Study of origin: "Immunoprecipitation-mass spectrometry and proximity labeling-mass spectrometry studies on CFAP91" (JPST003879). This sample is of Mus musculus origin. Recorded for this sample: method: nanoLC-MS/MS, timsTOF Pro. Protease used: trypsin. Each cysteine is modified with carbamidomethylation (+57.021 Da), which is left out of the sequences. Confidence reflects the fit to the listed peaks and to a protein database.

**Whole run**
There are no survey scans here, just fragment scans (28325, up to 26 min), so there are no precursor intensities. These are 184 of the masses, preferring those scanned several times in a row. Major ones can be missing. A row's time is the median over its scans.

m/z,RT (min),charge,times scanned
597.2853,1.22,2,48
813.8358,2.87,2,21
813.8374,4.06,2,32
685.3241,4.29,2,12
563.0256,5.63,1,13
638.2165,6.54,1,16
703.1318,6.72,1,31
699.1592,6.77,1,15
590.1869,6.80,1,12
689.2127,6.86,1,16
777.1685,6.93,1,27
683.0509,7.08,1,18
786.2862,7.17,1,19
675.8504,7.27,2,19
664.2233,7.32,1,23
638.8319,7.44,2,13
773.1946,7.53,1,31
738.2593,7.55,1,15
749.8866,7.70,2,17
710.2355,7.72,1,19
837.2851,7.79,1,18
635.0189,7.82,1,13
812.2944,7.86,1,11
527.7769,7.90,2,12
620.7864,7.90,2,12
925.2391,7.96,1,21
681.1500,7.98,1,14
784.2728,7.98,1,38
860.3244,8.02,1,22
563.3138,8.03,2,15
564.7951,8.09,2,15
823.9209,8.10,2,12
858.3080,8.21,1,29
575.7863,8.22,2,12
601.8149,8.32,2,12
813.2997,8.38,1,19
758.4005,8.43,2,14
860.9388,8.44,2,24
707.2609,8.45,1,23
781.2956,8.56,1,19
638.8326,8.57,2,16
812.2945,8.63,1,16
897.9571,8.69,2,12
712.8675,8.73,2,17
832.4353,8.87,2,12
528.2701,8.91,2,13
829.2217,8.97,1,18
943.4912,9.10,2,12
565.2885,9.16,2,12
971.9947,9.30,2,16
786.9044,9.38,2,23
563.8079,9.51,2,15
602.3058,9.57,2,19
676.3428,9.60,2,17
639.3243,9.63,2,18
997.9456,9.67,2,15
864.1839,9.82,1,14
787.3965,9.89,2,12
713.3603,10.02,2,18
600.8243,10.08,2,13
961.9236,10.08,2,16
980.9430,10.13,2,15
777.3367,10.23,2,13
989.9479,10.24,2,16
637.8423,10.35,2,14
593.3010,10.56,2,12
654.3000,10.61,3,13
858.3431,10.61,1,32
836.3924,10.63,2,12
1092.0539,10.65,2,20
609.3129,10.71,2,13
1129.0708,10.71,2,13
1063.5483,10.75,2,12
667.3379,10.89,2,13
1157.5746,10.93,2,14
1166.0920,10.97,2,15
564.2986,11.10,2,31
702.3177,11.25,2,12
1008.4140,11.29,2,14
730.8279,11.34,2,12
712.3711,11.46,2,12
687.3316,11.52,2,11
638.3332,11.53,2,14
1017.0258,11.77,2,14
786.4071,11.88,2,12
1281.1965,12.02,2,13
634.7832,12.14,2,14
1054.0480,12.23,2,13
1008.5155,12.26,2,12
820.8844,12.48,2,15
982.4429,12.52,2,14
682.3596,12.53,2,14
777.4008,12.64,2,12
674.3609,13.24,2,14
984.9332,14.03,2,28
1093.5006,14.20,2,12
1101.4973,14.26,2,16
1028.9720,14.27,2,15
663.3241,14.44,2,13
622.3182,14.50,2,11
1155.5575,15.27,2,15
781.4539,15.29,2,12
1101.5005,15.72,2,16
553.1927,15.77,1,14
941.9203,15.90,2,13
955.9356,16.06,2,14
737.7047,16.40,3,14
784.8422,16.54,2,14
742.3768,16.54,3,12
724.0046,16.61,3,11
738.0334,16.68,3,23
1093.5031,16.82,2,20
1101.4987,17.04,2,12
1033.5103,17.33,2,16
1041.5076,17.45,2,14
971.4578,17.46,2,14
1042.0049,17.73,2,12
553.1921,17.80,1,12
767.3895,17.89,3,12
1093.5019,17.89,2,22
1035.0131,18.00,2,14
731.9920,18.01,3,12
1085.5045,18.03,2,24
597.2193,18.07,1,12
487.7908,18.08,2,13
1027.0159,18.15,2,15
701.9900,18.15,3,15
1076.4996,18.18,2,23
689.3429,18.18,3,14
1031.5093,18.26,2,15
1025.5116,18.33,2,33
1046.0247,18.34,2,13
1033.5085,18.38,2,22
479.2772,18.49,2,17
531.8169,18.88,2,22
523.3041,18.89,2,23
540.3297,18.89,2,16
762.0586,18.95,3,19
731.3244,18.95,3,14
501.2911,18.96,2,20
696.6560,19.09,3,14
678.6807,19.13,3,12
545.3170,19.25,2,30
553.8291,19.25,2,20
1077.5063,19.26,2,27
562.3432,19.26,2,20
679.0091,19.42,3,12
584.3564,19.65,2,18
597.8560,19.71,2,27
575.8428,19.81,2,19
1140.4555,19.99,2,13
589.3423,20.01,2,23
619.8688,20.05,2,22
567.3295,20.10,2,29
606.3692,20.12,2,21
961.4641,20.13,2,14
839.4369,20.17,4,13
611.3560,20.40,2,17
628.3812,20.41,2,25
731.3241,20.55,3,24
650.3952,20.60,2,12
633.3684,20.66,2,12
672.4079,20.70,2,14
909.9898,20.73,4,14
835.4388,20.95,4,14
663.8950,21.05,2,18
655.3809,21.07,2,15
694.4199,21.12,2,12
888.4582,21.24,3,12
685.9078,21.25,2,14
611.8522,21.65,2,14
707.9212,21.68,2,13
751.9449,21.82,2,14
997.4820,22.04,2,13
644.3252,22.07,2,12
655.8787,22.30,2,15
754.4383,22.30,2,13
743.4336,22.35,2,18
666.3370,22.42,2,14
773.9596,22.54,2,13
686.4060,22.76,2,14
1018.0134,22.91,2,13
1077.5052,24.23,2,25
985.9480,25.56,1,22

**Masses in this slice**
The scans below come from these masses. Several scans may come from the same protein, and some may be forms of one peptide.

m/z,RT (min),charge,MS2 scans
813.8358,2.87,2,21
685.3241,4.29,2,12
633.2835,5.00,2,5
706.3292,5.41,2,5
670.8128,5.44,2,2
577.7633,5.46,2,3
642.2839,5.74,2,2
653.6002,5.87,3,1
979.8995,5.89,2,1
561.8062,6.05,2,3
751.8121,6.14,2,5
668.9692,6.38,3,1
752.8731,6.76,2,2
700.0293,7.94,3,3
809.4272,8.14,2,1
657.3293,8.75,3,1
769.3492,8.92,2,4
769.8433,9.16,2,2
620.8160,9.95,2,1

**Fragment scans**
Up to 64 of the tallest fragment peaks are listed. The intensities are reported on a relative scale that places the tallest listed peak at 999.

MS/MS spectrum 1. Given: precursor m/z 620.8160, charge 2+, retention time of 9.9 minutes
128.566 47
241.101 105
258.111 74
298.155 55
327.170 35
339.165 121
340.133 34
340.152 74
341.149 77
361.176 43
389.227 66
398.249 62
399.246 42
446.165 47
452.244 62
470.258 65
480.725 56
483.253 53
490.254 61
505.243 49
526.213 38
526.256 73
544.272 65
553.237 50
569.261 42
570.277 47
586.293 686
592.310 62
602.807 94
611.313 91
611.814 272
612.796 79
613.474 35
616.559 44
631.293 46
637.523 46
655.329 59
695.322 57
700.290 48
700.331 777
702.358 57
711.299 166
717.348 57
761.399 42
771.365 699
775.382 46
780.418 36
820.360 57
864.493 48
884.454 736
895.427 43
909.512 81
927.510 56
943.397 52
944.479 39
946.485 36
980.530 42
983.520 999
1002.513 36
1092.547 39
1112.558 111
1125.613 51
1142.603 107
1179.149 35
Putative peptide: QEVLANPQDAR (99%)
Peak identities: y9 (983.520), y6 (700.331), y8 (884.454), y7 (771.365), y5 (586.293), prec-H2O^2+ (611.814), b3-H2O (339.165), y10 (1112.558), b2 (258.111), b3-NH3 (340.152), b4 (470.258), b4-H2O (452.244), b6 (655.329), y9-H2O^2+ (483.253), y3 (361.176), y5-NH3 (569.261)

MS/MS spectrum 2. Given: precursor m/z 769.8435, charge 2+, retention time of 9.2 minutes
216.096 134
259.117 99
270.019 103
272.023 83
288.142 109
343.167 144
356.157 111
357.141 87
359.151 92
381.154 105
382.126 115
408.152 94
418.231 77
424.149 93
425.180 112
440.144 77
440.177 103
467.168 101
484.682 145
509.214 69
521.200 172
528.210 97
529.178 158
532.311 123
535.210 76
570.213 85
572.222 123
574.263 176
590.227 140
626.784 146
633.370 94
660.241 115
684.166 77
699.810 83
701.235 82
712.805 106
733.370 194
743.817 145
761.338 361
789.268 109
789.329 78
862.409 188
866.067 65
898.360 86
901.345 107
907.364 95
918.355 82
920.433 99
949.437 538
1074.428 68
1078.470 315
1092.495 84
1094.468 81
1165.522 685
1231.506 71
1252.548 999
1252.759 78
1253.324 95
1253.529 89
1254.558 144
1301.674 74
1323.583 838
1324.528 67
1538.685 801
Putative peptide: NTASSESESDLGVN(+0.98)K (95%)
Peak identities: y12 (1252.548), y13 (1323.583), y11 (1165.522), y9 (949.437), prec-NH3^2+ (761.338), y10 (1078.470), y7 (733.370), y8 (862.409), y11-H2O^2+ (574.263), y12^2+ (626.784), b6 (590.227), b2 (216.096), b6-H2O (572.222), b7-NH3 (660.241), b4-H2O (356.157), b4-NH3 (357.141), y4 (418.231)

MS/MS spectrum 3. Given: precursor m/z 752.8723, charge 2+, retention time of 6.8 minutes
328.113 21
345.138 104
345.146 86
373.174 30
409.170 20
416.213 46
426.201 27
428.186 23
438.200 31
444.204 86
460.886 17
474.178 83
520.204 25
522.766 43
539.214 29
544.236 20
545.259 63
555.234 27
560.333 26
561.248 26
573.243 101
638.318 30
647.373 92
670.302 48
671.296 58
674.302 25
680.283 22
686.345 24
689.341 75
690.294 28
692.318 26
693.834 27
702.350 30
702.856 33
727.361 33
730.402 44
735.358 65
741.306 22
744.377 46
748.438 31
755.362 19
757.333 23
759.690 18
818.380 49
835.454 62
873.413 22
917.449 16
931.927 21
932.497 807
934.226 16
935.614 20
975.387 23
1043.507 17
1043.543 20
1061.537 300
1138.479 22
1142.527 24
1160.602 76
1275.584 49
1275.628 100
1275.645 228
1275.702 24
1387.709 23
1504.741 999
Putative peptide: TQDVEPSTSTSKPK (99%)
Peak identities: prec (1504.741), y9 (932.497), y10 (1061.537), y12 (1275.645), b3 (345.138), b5 (573.243), y6 (647.373), b4 (444.204), y11 (1160.602), y8 (835.454), b13-NH3^2+ (671.296), b6 (670.302), a4 (416.213), prec-NH3^2+ (744.377), y7-H2O (730.402), y10-NH3^2+ (522.766), y13^2+ 13C (702.856), y13^2+ (702.350), y12^2+ (638.318), b4-H2O (426.201), b5-H2O (555.234), y13-NH3^2+ (693.834), y5 (560.333), internal-PSTSTS (561.248), b7 (757.333), b3-NH3 (328.113), y10-H2O (1043.543)

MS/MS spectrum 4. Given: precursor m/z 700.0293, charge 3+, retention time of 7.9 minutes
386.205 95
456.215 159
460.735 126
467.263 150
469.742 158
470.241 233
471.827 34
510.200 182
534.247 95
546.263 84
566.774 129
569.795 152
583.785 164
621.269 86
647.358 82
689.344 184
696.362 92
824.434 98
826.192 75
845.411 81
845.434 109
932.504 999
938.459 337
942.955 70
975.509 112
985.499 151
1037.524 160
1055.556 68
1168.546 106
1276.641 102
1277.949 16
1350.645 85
Compared with scan 3, the neutral mass is about 593.34 Da heavier. Shared peaks include scan 3's y6 and y9. Moved by the same mass: that scan's b3 to 938.459 (b8 here), b4 to 1037.524 (b9 here), b7 to 1350.645 (b12 here).
Putative peptide: KTHNLTQDVEPSTSTSKPK (90%)
Peak identities: y9 (932.504), b8 (938.459), b10^2+ (583.785), b9 (1037.524), b8^2+ (469.742), y18^2+ (985.499), b8-H2O^2+ (460.735), b12 (1350.645), y6 (647.358)

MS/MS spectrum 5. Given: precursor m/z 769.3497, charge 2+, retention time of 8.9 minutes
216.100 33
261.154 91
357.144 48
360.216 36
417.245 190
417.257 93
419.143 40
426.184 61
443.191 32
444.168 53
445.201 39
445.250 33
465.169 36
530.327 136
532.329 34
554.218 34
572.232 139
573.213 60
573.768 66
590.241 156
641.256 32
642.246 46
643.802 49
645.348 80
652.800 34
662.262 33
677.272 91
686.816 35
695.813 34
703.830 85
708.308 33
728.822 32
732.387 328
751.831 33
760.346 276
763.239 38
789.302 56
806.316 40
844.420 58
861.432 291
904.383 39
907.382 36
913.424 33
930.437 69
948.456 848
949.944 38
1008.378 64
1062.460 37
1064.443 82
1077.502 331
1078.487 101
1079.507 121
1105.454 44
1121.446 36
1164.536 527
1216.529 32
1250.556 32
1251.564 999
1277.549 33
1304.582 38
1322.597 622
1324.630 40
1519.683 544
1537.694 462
Relative to scan 2, this peptide measures about 0.99 Da lighter. The peaks in common include that scan's b2 and b6. Moved by the same mass: scan 2's y4 to 417.245, y7 to 732.387, y8 to 861.432, y9 to 948.456, y10 to 1077.502.
Putative peptide: NTASSESESDLGVNK (99%)
Peak identities: y12 (1251.564), y9 (948.456), y13 (1322.597), y11 (1164.536), prec (1537.694), y10 (1077.502), y7 (732.387), y8 (861.432), prec-H2O^2+ (760.346), y4 (417.245), b6 (590.241), b6-H2O (572.232), y5 (530.327), y2 (261.154), b7 (677.272), y6 (645.348), y9-H2O (930.437), y11-H2O^2+ (573.768), b10 (1008.378), b6-NH3 (573.213), b5-NH3 (444.168), b4-NH3 (357.144), internal-SESD (419.143), b8 (806.316), y13-H2O (1304.582), b11 (1121.446), y13-H2O^2+ (652.800), b2 (216.100), b13 (1277.549), b5-H2O (443.191)

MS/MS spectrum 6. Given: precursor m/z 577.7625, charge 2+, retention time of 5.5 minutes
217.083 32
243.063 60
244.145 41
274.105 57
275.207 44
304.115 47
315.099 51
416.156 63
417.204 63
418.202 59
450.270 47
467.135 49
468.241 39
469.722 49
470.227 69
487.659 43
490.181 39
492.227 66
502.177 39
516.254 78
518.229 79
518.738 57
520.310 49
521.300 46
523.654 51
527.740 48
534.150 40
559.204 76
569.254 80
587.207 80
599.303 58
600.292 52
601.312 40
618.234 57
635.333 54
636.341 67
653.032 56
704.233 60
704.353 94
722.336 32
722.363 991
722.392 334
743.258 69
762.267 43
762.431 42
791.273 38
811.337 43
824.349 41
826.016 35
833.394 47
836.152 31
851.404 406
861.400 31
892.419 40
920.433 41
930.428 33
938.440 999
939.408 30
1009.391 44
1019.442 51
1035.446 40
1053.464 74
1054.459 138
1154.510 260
Putative peptide: TDSESDASSKK (99%)
Peak identities: y9 (938.440), y7 (722.363), y8 (851.404), prec (1154.510), y7-H2O (704.353), prec-NH3^2+ (569.254), y10-H2O^2+ (518.229), y10 (1053.464), y8-H2O^2+ (417.204), internal-SDA (274.105), y6 (635.333), y5 (520.310), y9^2+ (469.722), y8-H2O (833.394), b3 (304.115), y2 (275.207), y9-H2O (920.433), y10-H2O (1035.446), b5-H2O (502.177), b2 (217.083)

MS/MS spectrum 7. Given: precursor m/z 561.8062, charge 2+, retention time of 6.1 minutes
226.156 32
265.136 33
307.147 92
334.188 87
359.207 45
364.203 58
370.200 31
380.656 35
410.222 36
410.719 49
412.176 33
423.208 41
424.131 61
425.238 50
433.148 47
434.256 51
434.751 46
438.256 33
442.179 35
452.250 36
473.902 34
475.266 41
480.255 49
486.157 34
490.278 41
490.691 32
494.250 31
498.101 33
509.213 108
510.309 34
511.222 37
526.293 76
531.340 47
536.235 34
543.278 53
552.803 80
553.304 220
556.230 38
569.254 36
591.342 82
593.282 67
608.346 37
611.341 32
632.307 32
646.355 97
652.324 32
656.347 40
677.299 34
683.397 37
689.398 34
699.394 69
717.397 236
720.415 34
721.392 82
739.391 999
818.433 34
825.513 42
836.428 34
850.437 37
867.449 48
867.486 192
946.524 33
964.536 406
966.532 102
Putative peptide: ASPKPVHVCK (99%)
Peak identities: y6 (739.391), y8 (964.536), b7 (717.397), prec-NH3^2+ (553.304), y7 (867.486), y2 (307.147), internal-PVH (334.188), prec-H2O^2+ (552.803), y9^2+ (526.293), b7-H2O (699.394), y4 (543.278), y7^2+ (434.256), b7^2+ (359.207), internal-PK (226.156), y6^2+ (370.200)

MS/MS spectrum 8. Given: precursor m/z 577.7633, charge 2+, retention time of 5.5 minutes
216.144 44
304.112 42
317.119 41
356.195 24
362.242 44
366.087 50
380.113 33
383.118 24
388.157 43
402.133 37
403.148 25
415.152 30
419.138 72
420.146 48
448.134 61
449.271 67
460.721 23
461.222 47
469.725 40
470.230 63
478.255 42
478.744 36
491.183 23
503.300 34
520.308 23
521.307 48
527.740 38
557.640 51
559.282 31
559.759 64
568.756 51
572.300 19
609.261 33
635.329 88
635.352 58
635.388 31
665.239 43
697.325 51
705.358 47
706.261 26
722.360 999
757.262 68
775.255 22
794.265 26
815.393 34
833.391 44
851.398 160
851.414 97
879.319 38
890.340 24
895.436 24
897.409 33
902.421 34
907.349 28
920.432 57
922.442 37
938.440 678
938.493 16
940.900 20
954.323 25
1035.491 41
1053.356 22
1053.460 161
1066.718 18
The same precursor as scan 6 and at about the same time. The peaks in common include that scan's b3, y5, y6, y7, y8, y9, y9^2+ and y10.
Putative peptide: TDSESDASSKK (99%)
Peak identities: y7 (722.360), y9 (938.440), y10 (1053.460), y8 (851.414), y6 (635.329), internal-DSES (419.138), y4 (449.271), y9-H2O (920.432), prec-H2O^2+ (568.756), y3 (362.242), y8-H2O (833.391), b3 (304.112), y9^2+ (469.725), b4-H2O (415.152), b7 (706.261), internal-ESDA (403.148), y9-H2O^2+ (460.721), y5 (520.308)

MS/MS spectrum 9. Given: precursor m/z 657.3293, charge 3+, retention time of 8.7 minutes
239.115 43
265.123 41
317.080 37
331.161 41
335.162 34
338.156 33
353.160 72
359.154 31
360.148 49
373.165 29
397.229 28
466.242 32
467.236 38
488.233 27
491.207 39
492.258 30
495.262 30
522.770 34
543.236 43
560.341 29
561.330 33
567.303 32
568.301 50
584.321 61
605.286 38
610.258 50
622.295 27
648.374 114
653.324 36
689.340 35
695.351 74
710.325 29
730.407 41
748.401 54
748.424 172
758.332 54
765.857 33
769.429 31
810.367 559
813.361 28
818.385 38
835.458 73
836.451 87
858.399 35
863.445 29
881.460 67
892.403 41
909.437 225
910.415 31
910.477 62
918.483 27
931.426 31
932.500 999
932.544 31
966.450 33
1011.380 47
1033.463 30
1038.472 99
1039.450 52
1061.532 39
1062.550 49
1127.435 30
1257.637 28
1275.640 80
Relative to scan 4, this peptide measures about 128.10 Da lighter. The peaks in common include scan 4's y9. Moved by the same mass: that scan's b8 to 810.367 (b7 here), b9 to 909.437 (b8 here).
Putative peptide: THNLTQDVEPSTSTSKPK (99%)
Peak identities: y9 (932.500), b7 (810.367), b8 (909.437), y7 (748.424), b9 (1038.472), y12 (1275.640), b6 (695.351), y8 (835.458), b3 (353.160), b2 (239.115), b8-NH3 (892.403), y7-H2O (730.407), y10 (1061.532), y10-NH3^2+ (522.770), b4 (466.242), y5 (560.341), y12-H2O (1257.637)

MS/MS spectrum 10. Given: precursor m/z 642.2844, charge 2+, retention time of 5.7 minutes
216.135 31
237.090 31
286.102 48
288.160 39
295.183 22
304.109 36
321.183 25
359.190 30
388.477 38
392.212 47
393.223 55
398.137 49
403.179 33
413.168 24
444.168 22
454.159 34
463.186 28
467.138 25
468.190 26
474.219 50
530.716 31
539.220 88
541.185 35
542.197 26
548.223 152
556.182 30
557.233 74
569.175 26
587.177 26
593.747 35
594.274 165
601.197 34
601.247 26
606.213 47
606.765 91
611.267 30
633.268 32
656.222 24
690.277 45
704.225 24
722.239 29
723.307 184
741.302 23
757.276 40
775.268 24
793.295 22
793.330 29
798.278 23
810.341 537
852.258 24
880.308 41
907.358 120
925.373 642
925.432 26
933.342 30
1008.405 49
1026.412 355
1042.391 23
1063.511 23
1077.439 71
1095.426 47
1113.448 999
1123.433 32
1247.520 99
Putative peptide: AVSTDSESDASSK (99%)
Peak identities: y11 (1113.448), y9 (925.373), y8 (810.341), y10 (1026.412), y7 (723.307), y6 (594.274), y11-H2O^2+ (548.223), y9-H2O (907.358), y12^2+ (606.765), y11^2+ (557.233), b5 (474.219), y10-H2O (1008.405), internal-STD-H2O (286.102), y11-H2O (1095.426), y4 (392.212), b7 (690.277), internal-STD (304.109), internal-VSTD (403.179), prec-H2O^2+ (633.268), y2-H2O (216.135), b4 (359.190), y8-NH3 (793.330), y9^2+ (463.186), y3 (321.183)

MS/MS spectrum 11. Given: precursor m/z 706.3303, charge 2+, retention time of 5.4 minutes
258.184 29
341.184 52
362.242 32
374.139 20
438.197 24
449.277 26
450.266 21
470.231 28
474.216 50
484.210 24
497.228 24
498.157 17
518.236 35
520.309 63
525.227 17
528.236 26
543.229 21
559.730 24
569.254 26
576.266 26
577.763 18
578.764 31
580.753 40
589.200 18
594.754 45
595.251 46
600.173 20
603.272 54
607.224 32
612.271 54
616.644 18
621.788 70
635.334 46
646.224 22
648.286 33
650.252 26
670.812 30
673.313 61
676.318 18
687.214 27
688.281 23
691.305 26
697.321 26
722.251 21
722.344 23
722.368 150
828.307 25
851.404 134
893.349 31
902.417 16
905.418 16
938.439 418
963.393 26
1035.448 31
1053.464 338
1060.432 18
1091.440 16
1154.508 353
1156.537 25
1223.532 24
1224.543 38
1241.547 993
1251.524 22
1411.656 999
Compared with scan 10, the neutral mass is about 128.09 Da heavier. Shared peaks include scan 10's b5. Shifted by that mass: scan 10's y3 to 449.277 (y4 here), y4 to 520.309 (y5 here), y6 to 722.368 (y7 here), y7 to 851.404 (y8 here), y8 to 938.439 (y9 here).
Putative peptide: AVSTDSESDASSKK (99%)
Peak identities: prec (1411.656), y12 (1241.547), y9 (938.439), y11 (1154.508), y10 (1053.464), y7 (722.368), y8 (851.404), y5 (520.309), y12-H2O^2+ (612.271), b4-H2O (341.184), b5 (474.216), y6 (635.334), y12-NH3 (1224.543), y10-H2O^2+ (518.236), y3 (362.242), y10-H2O (1035.448), y13^2+ (670.812), y2-NH3 (258.184), y11-NH3^2+ (569.254), y4 (449.277), prec-H2O^2+ (697.321), b10 (963.393), y12-H2O (1223.532), y11^2+ (577.763)

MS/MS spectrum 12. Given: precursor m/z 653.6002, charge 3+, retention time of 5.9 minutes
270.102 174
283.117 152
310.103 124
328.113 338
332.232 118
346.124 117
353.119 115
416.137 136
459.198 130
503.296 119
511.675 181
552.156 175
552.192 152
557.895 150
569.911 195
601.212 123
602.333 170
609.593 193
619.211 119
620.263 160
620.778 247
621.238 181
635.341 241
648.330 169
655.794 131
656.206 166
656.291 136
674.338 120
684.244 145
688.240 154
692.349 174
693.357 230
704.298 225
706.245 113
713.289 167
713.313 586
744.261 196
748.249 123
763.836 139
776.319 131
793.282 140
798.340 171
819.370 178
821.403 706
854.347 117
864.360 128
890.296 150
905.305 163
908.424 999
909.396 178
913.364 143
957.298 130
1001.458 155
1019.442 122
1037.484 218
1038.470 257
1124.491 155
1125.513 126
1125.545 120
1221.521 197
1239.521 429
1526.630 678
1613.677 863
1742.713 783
Putative peptide: DTESTDADSESEGDSTGKK (99%)
Peak identities: y9 (908.424), y16 (1613.677), y17 (1742.713), y8 (821.403), y15 (1526.630), y14^2+ (713.313), y12 (1239.521), b3-H2O (328.113), y6 (635.341), y14-H2O^2+ (704.298), y10 (1037.484), y12-H2O (1221.521), y7 (692.349), y16-H2O^2+ (798.340), y12^2+ (620.263), y11 (1124.491), y15^2+ (763.836), y13^2+ 13C (656.291), y13^2+ (655.794), y7-H2O (674.338), y3 (332.232), b3 (346.124)

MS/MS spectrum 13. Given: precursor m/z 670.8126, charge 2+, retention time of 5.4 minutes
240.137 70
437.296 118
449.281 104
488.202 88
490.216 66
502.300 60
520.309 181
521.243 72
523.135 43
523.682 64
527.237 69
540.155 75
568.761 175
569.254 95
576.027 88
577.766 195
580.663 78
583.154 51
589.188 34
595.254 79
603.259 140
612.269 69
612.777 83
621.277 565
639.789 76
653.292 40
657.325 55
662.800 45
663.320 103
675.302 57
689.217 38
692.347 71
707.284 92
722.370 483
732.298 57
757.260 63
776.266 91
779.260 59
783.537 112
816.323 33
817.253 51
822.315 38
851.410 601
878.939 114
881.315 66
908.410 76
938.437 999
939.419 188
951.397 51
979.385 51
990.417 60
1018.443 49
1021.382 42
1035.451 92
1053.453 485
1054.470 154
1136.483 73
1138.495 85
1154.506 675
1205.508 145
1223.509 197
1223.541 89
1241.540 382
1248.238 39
Relative to scan 11, the neutral mass is about 71.04 Da lighter. Shared peaks include that scan's y5, y7, y8, y9, y10, y11, y11^2+ and y12.
Putative peptide: VSTDSESDASSKK (99%)
Peak identities: y9 (938.437), y11 (1154.506), y8 (851.410), y12^2+ (621.277), y10 (1053.453), y7 (722.370), y12 (1241.540), y11^2+ (577.766), y5 (520.309), y11-H2O^2+ (568.761), y4 (449.281), y11-NH3^2+ (569.254), y10-H2O (1035.451), y12-H2O (1223.541), y12-NH3^2+ (612.777), y10^2+ (527.237), y12-H2O^2+ (612.269), b5 (490.216), y5-H2O (502.300), b10 (979.385)

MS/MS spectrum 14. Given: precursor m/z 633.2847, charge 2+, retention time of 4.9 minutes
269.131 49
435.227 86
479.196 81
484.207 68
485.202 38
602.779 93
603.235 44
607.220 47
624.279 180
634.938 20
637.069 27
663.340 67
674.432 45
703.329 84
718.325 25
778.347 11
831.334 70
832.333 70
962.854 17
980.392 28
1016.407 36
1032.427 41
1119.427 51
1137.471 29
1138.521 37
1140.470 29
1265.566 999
Putative peptide: ERDSDIDSGGSK (90%)
Peak identities: prec (1265.566), prec-H2O^2+ (624.279), y5 (435.227), b9-H2O^2+ (479.196), b7 13C (832.333), b7 (831.334), y7 (663.340), b5 (603.235), b10 (1032.427), y8 (778.347)

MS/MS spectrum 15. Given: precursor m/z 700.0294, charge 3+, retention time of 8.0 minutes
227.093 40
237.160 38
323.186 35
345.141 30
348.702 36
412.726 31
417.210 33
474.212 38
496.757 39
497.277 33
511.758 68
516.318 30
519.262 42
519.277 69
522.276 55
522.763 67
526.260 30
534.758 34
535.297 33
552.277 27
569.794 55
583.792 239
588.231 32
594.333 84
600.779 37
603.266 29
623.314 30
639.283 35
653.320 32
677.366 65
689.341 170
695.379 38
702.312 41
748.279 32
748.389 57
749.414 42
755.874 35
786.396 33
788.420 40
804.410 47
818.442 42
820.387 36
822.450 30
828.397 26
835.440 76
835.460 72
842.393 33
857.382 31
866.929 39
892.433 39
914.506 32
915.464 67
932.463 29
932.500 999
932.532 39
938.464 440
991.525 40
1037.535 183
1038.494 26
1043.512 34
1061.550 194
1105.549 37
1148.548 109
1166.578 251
Same precursor as scan 4 and at about the same time. The peaks in common include that scan's b8, b9, b10^2+ and y9.
Putative peptide: KTHNLTQDVEPSTSTSKPK (90%)
Peak identities: y9 (932.500), b8 (938.464), b10 (1166.578), b10^2+ (583.792), y10 (1061.550), b9 (1037.535), b5 (594.333), y8 (835.460), b9^2+ (519.277), y10-NH3^2+ (522.763), y9-NH3 (915.464), b6-H2O (677.366), y10-H2O^2+ (522.276), b6 (695.379), b15^2+ (820.387), internal-TQD (345.141), b11-H2O^2+ (623.314)

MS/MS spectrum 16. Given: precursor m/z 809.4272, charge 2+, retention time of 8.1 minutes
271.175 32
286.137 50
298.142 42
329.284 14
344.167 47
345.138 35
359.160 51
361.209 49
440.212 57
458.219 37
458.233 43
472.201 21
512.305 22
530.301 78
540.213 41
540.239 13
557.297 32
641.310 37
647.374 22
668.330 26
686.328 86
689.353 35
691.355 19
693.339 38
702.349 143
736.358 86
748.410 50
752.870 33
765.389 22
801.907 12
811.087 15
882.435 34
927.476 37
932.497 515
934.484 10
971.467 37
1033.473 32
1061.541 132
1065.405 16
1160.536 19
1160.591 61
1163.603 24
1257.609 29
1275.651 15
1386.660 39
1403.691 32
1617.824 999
Against scan 3, the neutral mass is about 113.11 Da heavier. The peaks in common include scan 3's y6, y9, y10, y11, y12 and y13^2+.
Putative peptide: LTQDVEPSTSTSKPK (90%)
Peak identities: prec (1617.824), y9 (932.497), y13^2+ (702.349), y10 (1061.541), b6 (686.328), b14^2+ (736.358), y11 (1160.591), b4-H2O (440.212), y7 (748.410), internal-PST (286.137), y9-NH3^2+ (458.233), y13-NH3 (1386.660), y13-H2O^2+ (693.339), b4 (458.219), b9 (971.467), internal-TQD (345.138), y14^2+ (752.870), b5 (557.297), y13 (1403.691), y12-H2O (1257.609), b6-H2O (668.330), b7-H2O (765.389), y6 (647.374), internal-QDVE (472.201), y12 (1275.651)

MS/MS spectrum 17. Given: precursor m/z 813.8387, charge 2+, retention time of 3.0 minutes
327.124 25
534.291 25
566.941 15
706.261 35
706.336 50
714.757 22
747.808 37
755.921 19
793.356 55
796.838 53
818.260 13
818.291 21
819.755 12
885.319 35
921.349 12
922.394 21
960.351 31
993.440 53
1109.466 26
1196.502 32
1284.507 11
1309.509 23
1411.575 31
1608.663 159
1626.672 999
Putative peptide: NTESSDAESGDSKDGK (90%)
Peak identities: prec (1626.672), y8 (793.356), y10 (993.440), y7 (706.336), y15-H2O^2+ (747.808), y14 (1411.575), b10-H2O (960.351), b3-H2O (327.124), y5 (534.291), y9 (922.394), b9 (921.349)

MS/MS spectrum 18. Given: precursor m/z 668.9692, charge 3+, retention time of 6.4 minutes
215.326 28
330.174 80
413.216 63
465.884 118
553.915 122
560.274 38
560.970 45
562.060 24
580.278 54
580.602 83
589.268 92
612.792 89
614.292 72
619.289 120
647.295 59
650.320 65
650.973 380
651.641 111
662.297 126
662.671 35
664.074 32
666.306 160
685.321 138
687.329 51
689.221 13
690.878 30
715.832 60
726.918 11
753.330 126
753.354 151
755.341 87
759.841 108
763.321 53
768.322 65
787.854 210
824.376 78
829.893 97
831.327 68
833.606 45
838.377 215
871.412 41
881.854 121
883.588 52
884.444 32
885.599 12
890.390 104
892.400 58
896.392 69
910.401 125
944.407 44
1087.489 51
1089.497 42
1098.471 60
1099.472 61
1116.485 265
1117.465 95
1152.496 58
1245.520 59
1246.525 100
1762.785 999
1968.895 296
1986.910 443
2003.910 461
Putative peptide: ELSTGSGKEPEHSSTESSR (99%)
Peak identities: y17 (1762.785), y10 (1116.485), y16^2+ (838.377), y15^2+ (787.854), y6 (666.306), y7 (753.330), y8 (890.390), b15-H2O^2+ (755.341), internal-GSGK (330.174), y10-NH3 (1099.472), y13^2+ (715.832), y10-H2O (1098.471), y11 (1245.520), y12^2+ (687.329), b9-H2O (871.412)

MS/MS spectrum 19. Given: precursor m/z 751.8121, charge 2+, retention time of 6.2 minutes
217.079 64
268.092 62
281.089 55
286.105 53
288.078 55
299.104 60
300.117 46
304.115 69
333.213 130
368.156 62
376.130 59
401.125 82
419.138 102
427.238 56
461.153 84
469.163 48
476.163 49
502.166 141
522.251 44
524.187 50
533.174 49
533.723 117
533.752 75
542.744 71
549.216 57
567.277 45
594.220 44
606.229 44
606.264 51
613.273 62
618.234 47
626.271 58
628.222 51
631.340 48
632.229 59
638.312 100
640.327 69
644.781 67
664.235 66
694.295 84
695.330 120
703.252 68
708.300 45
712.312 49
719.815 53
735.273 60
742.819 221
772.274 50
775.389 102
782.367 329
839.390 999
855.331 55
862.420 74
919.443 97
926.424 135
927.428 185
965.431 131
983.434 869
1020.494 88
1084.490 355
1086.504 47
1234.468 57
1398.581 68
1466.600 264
Putative peptide: DTDSTGSGSGASM(+15.99)VSK (99%)
Peak identities: y9 (839.390), y11 (983.434), y12 (1084.490), y8 (782.367), prec-H2O^2+ (742.819), b5-H2O (502.166), y10 (926.424), y11-H2O (965.431), y3 (333.213), y7 (695.330), y9-CH4SO (775.389), b4 (419.138), y6 (638.312), y11-CH4SO (919.443), y12-CH4SO (1020.494), y15^2+ (694.295), b4-H2O (401.125), y12-H2O^2+ (533.752), y10-CH4SO (862.420), y12^2+ (542.744), a3 (304.115), b8-H2O (703.252), b7 (664.235), b2 (217.079), prec-CH4SO^2+ (719.815), y7-CH4SO (631.340), y5 (567.277)

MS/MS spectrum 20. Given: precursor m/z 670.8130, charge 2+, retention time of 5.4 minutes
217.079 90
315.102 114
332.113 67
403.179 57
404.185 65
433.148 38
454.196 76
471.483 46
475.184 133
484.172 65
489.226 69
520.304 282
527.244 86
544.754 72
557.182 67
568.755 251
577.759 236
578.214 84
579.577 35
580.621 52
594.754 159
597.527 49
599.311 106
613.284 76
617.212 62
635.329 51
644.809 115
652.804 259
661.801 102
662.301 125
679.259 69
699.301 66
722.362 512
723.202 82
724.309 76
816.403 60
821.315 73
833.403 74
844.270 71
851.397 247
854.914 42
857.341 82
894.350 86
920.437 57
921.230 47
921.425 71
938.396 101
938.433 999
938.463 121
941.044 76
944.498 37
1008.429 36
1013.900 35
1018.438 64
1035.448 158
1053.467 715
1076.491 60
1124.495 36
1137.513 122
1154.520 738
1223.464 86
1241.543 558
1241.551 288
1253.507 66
The same precursor as scan 13 and at about the same time. Shared peaks include scan 13's y7, y8, y9, y10, y10^2+, y11, y11^2+ and y12.
Putative peptide: VSTDSESDASSKK (99%)
Peak identities: y9 (938.433), y11 (1154.520), y10 (1053.467), y7 (722.362), y12 (1241.551), y5 (520.304), y11-H2O^2+ (568.755), y8 (851.397), y11^2+ (577.759), y10-H2O (1035.448), prec-NH3^2+ (662.301), y11-NH3 (1137.513), prec-H2O^2+ (661.801), internal-TD (217.079), y10^2+ (527.244), y8-H2O (833.403), b8 (821.315), y9-NH3 (921.425), y9-H2O (920.437), b4 (403.179), y6 (635.329)

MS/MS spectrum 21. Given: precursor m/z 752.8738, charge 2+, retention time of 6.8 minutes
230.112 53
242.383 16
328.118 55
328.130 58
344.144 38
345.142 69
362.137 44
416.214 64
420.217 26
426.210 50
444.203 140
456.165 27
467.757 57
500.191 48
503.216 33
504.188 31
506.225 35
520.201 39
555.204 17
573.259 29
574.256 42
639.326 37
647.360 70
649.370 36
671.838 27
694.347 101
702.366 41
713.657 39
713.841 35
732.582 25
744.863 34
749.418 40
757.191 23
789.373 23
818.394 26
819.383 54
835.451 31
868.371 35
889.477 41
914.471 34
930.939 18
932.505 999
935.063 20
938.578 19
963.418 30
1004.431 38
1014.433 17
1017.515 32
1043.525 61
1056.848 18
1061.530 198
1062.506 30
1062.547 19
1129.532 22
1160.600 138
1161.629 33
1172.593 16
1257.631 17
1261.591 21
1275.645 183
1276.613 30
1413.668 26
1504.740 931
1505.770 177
Same precursor as scan 3 and at about the same time. Recurring here: scan 3's b4, y6, y8, y9, y10, y11, y12 and y13^2+.
Putative peptide: TQDVEPSTSTSKPK (99%)
Peak identities: y9 (932.505), prec (1504.740), y10 (1061.530), y12 (1275.645), b4 (444.203), y11 (1160.600), y6 (647.360), b3 (345.142), a4 (416.214), y10-H2O (1043.525), b3-NH3 (328.118), b2 (230.112), y13^2+ (702.366), internal-DVE (344.144), y8 (835.451), b5 (573.259), b12 (1261.591), y12-H2O (1257.631)

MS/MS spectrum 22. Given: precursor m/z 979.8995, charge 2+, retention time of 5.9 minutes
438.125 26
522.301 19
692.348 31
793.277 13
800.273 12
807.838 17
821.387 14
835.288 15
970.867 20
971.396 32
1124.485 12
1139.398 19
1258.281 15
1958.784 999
Same neutral mass as scan 12, in a different charge state and at about the same time. The peaks in common include scan 12's y7, y8 and y11.
Putative peptide: DTESTDADSESEGDSTGKK (60%)
Peak identities: prec (1958.784), prec-NH3^2+ (971.396), y7 (692.348), b8 (835.288), y8 (821.387), y11 (1124.485)

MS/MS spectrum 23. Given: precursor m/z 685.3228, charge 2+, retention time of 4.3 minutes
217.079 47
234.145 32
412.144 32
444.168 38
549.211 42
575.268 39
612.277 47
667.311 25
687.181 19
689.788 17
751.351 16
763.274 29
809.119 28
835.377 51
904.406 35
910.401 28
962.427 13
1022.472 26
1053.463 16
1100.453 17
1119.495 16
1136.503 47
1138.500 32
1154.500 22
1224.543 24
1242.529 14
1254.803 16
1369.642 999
Putative peptide: KSTGSTGSESVDSK (90%)
Peak identities: prec (1369.642), b9 (835.377), b13^2+ (612.277), b12 (1136.503), b10-H2O (904.406), y2 (234.145), y13-NH3 (1224.543), y12 (1154.500), b12-NH3 (1119.495), y7 (751.351), y11 (1053.463)

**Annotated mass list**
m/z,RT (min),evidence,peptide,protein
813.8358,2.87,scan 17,NTESSDAESGDSKDGK,Cylc1
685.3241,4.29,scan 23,KSTGSTGSESVDSK,Cylc1
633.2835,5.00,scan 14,ERDSDIDSGGSK,Cylc1
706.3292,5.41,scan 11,AVSTDSESDASSKK,Cylc1
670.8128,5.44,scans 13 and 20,VSTDSESDASSKK,Cylc1
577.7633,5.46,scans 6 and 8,TDSESDASSKK,Cylc1
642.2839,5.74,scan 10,AVSTDSESDASSK,Cylc1
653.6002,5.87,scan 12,DTESTDADSESEGDSTGKK,Cylc1
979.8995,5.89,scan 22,DTESTDADSESEGDSTGKK (uncertain),"Cylc1, if the peptide is right"
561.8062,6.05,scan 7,ASPKPVHVCK,Cylc1
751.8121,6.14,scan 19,DTDSTGSGSGASM(+15.99)VSK,Cylc1
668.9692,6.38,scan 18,ELSTGSGKEPEHSSTESSR,NFX-like protein (Q9DA62)
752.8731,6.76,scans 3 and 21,TQDVEPSTSTSKPK,NFX-like protein (Q9DA62)
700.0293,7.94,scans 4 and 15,KTHNLTQDVEPSTSTSKPK,NFX-like protein (Q9DA62)
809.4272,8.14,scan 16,LTQDVEPSTSTSKPK,NFX-like protein (Q9DA62)
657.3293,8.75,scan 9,THNLTQDVEPSTSTSKPK,NFX-like protein (Q9DA62)
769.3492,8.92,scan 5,NTASSESESDLGVNK,Cylc1
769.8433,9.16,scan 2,NTASSESESDLGVN(+0.98)K,Cylc1
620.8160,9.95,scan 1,QEVLANPQDAR,Ccdc136

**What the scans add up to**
- Scans 2, 5, 6, 7, 8, 10, 11, 12, 13, 14, 17, 19, 20 and 23: 11 peptides of Cylicin-1 (Cylc1, A0A1B0GR13). These scans cover residues 301-312, 331-346, 362-377, 389-402, 419-432, 451-469, 489-503 and 609-618 of its 642 residues. Scan 22 may belong here too.
- Scans 3, 4, 9, 15, 16, 18 and 21: 5 peptides of NFX-like protein (1700019M22Rik, Q9DA62). These scans cover residues 7-25 and 94-112 of its 117 residues.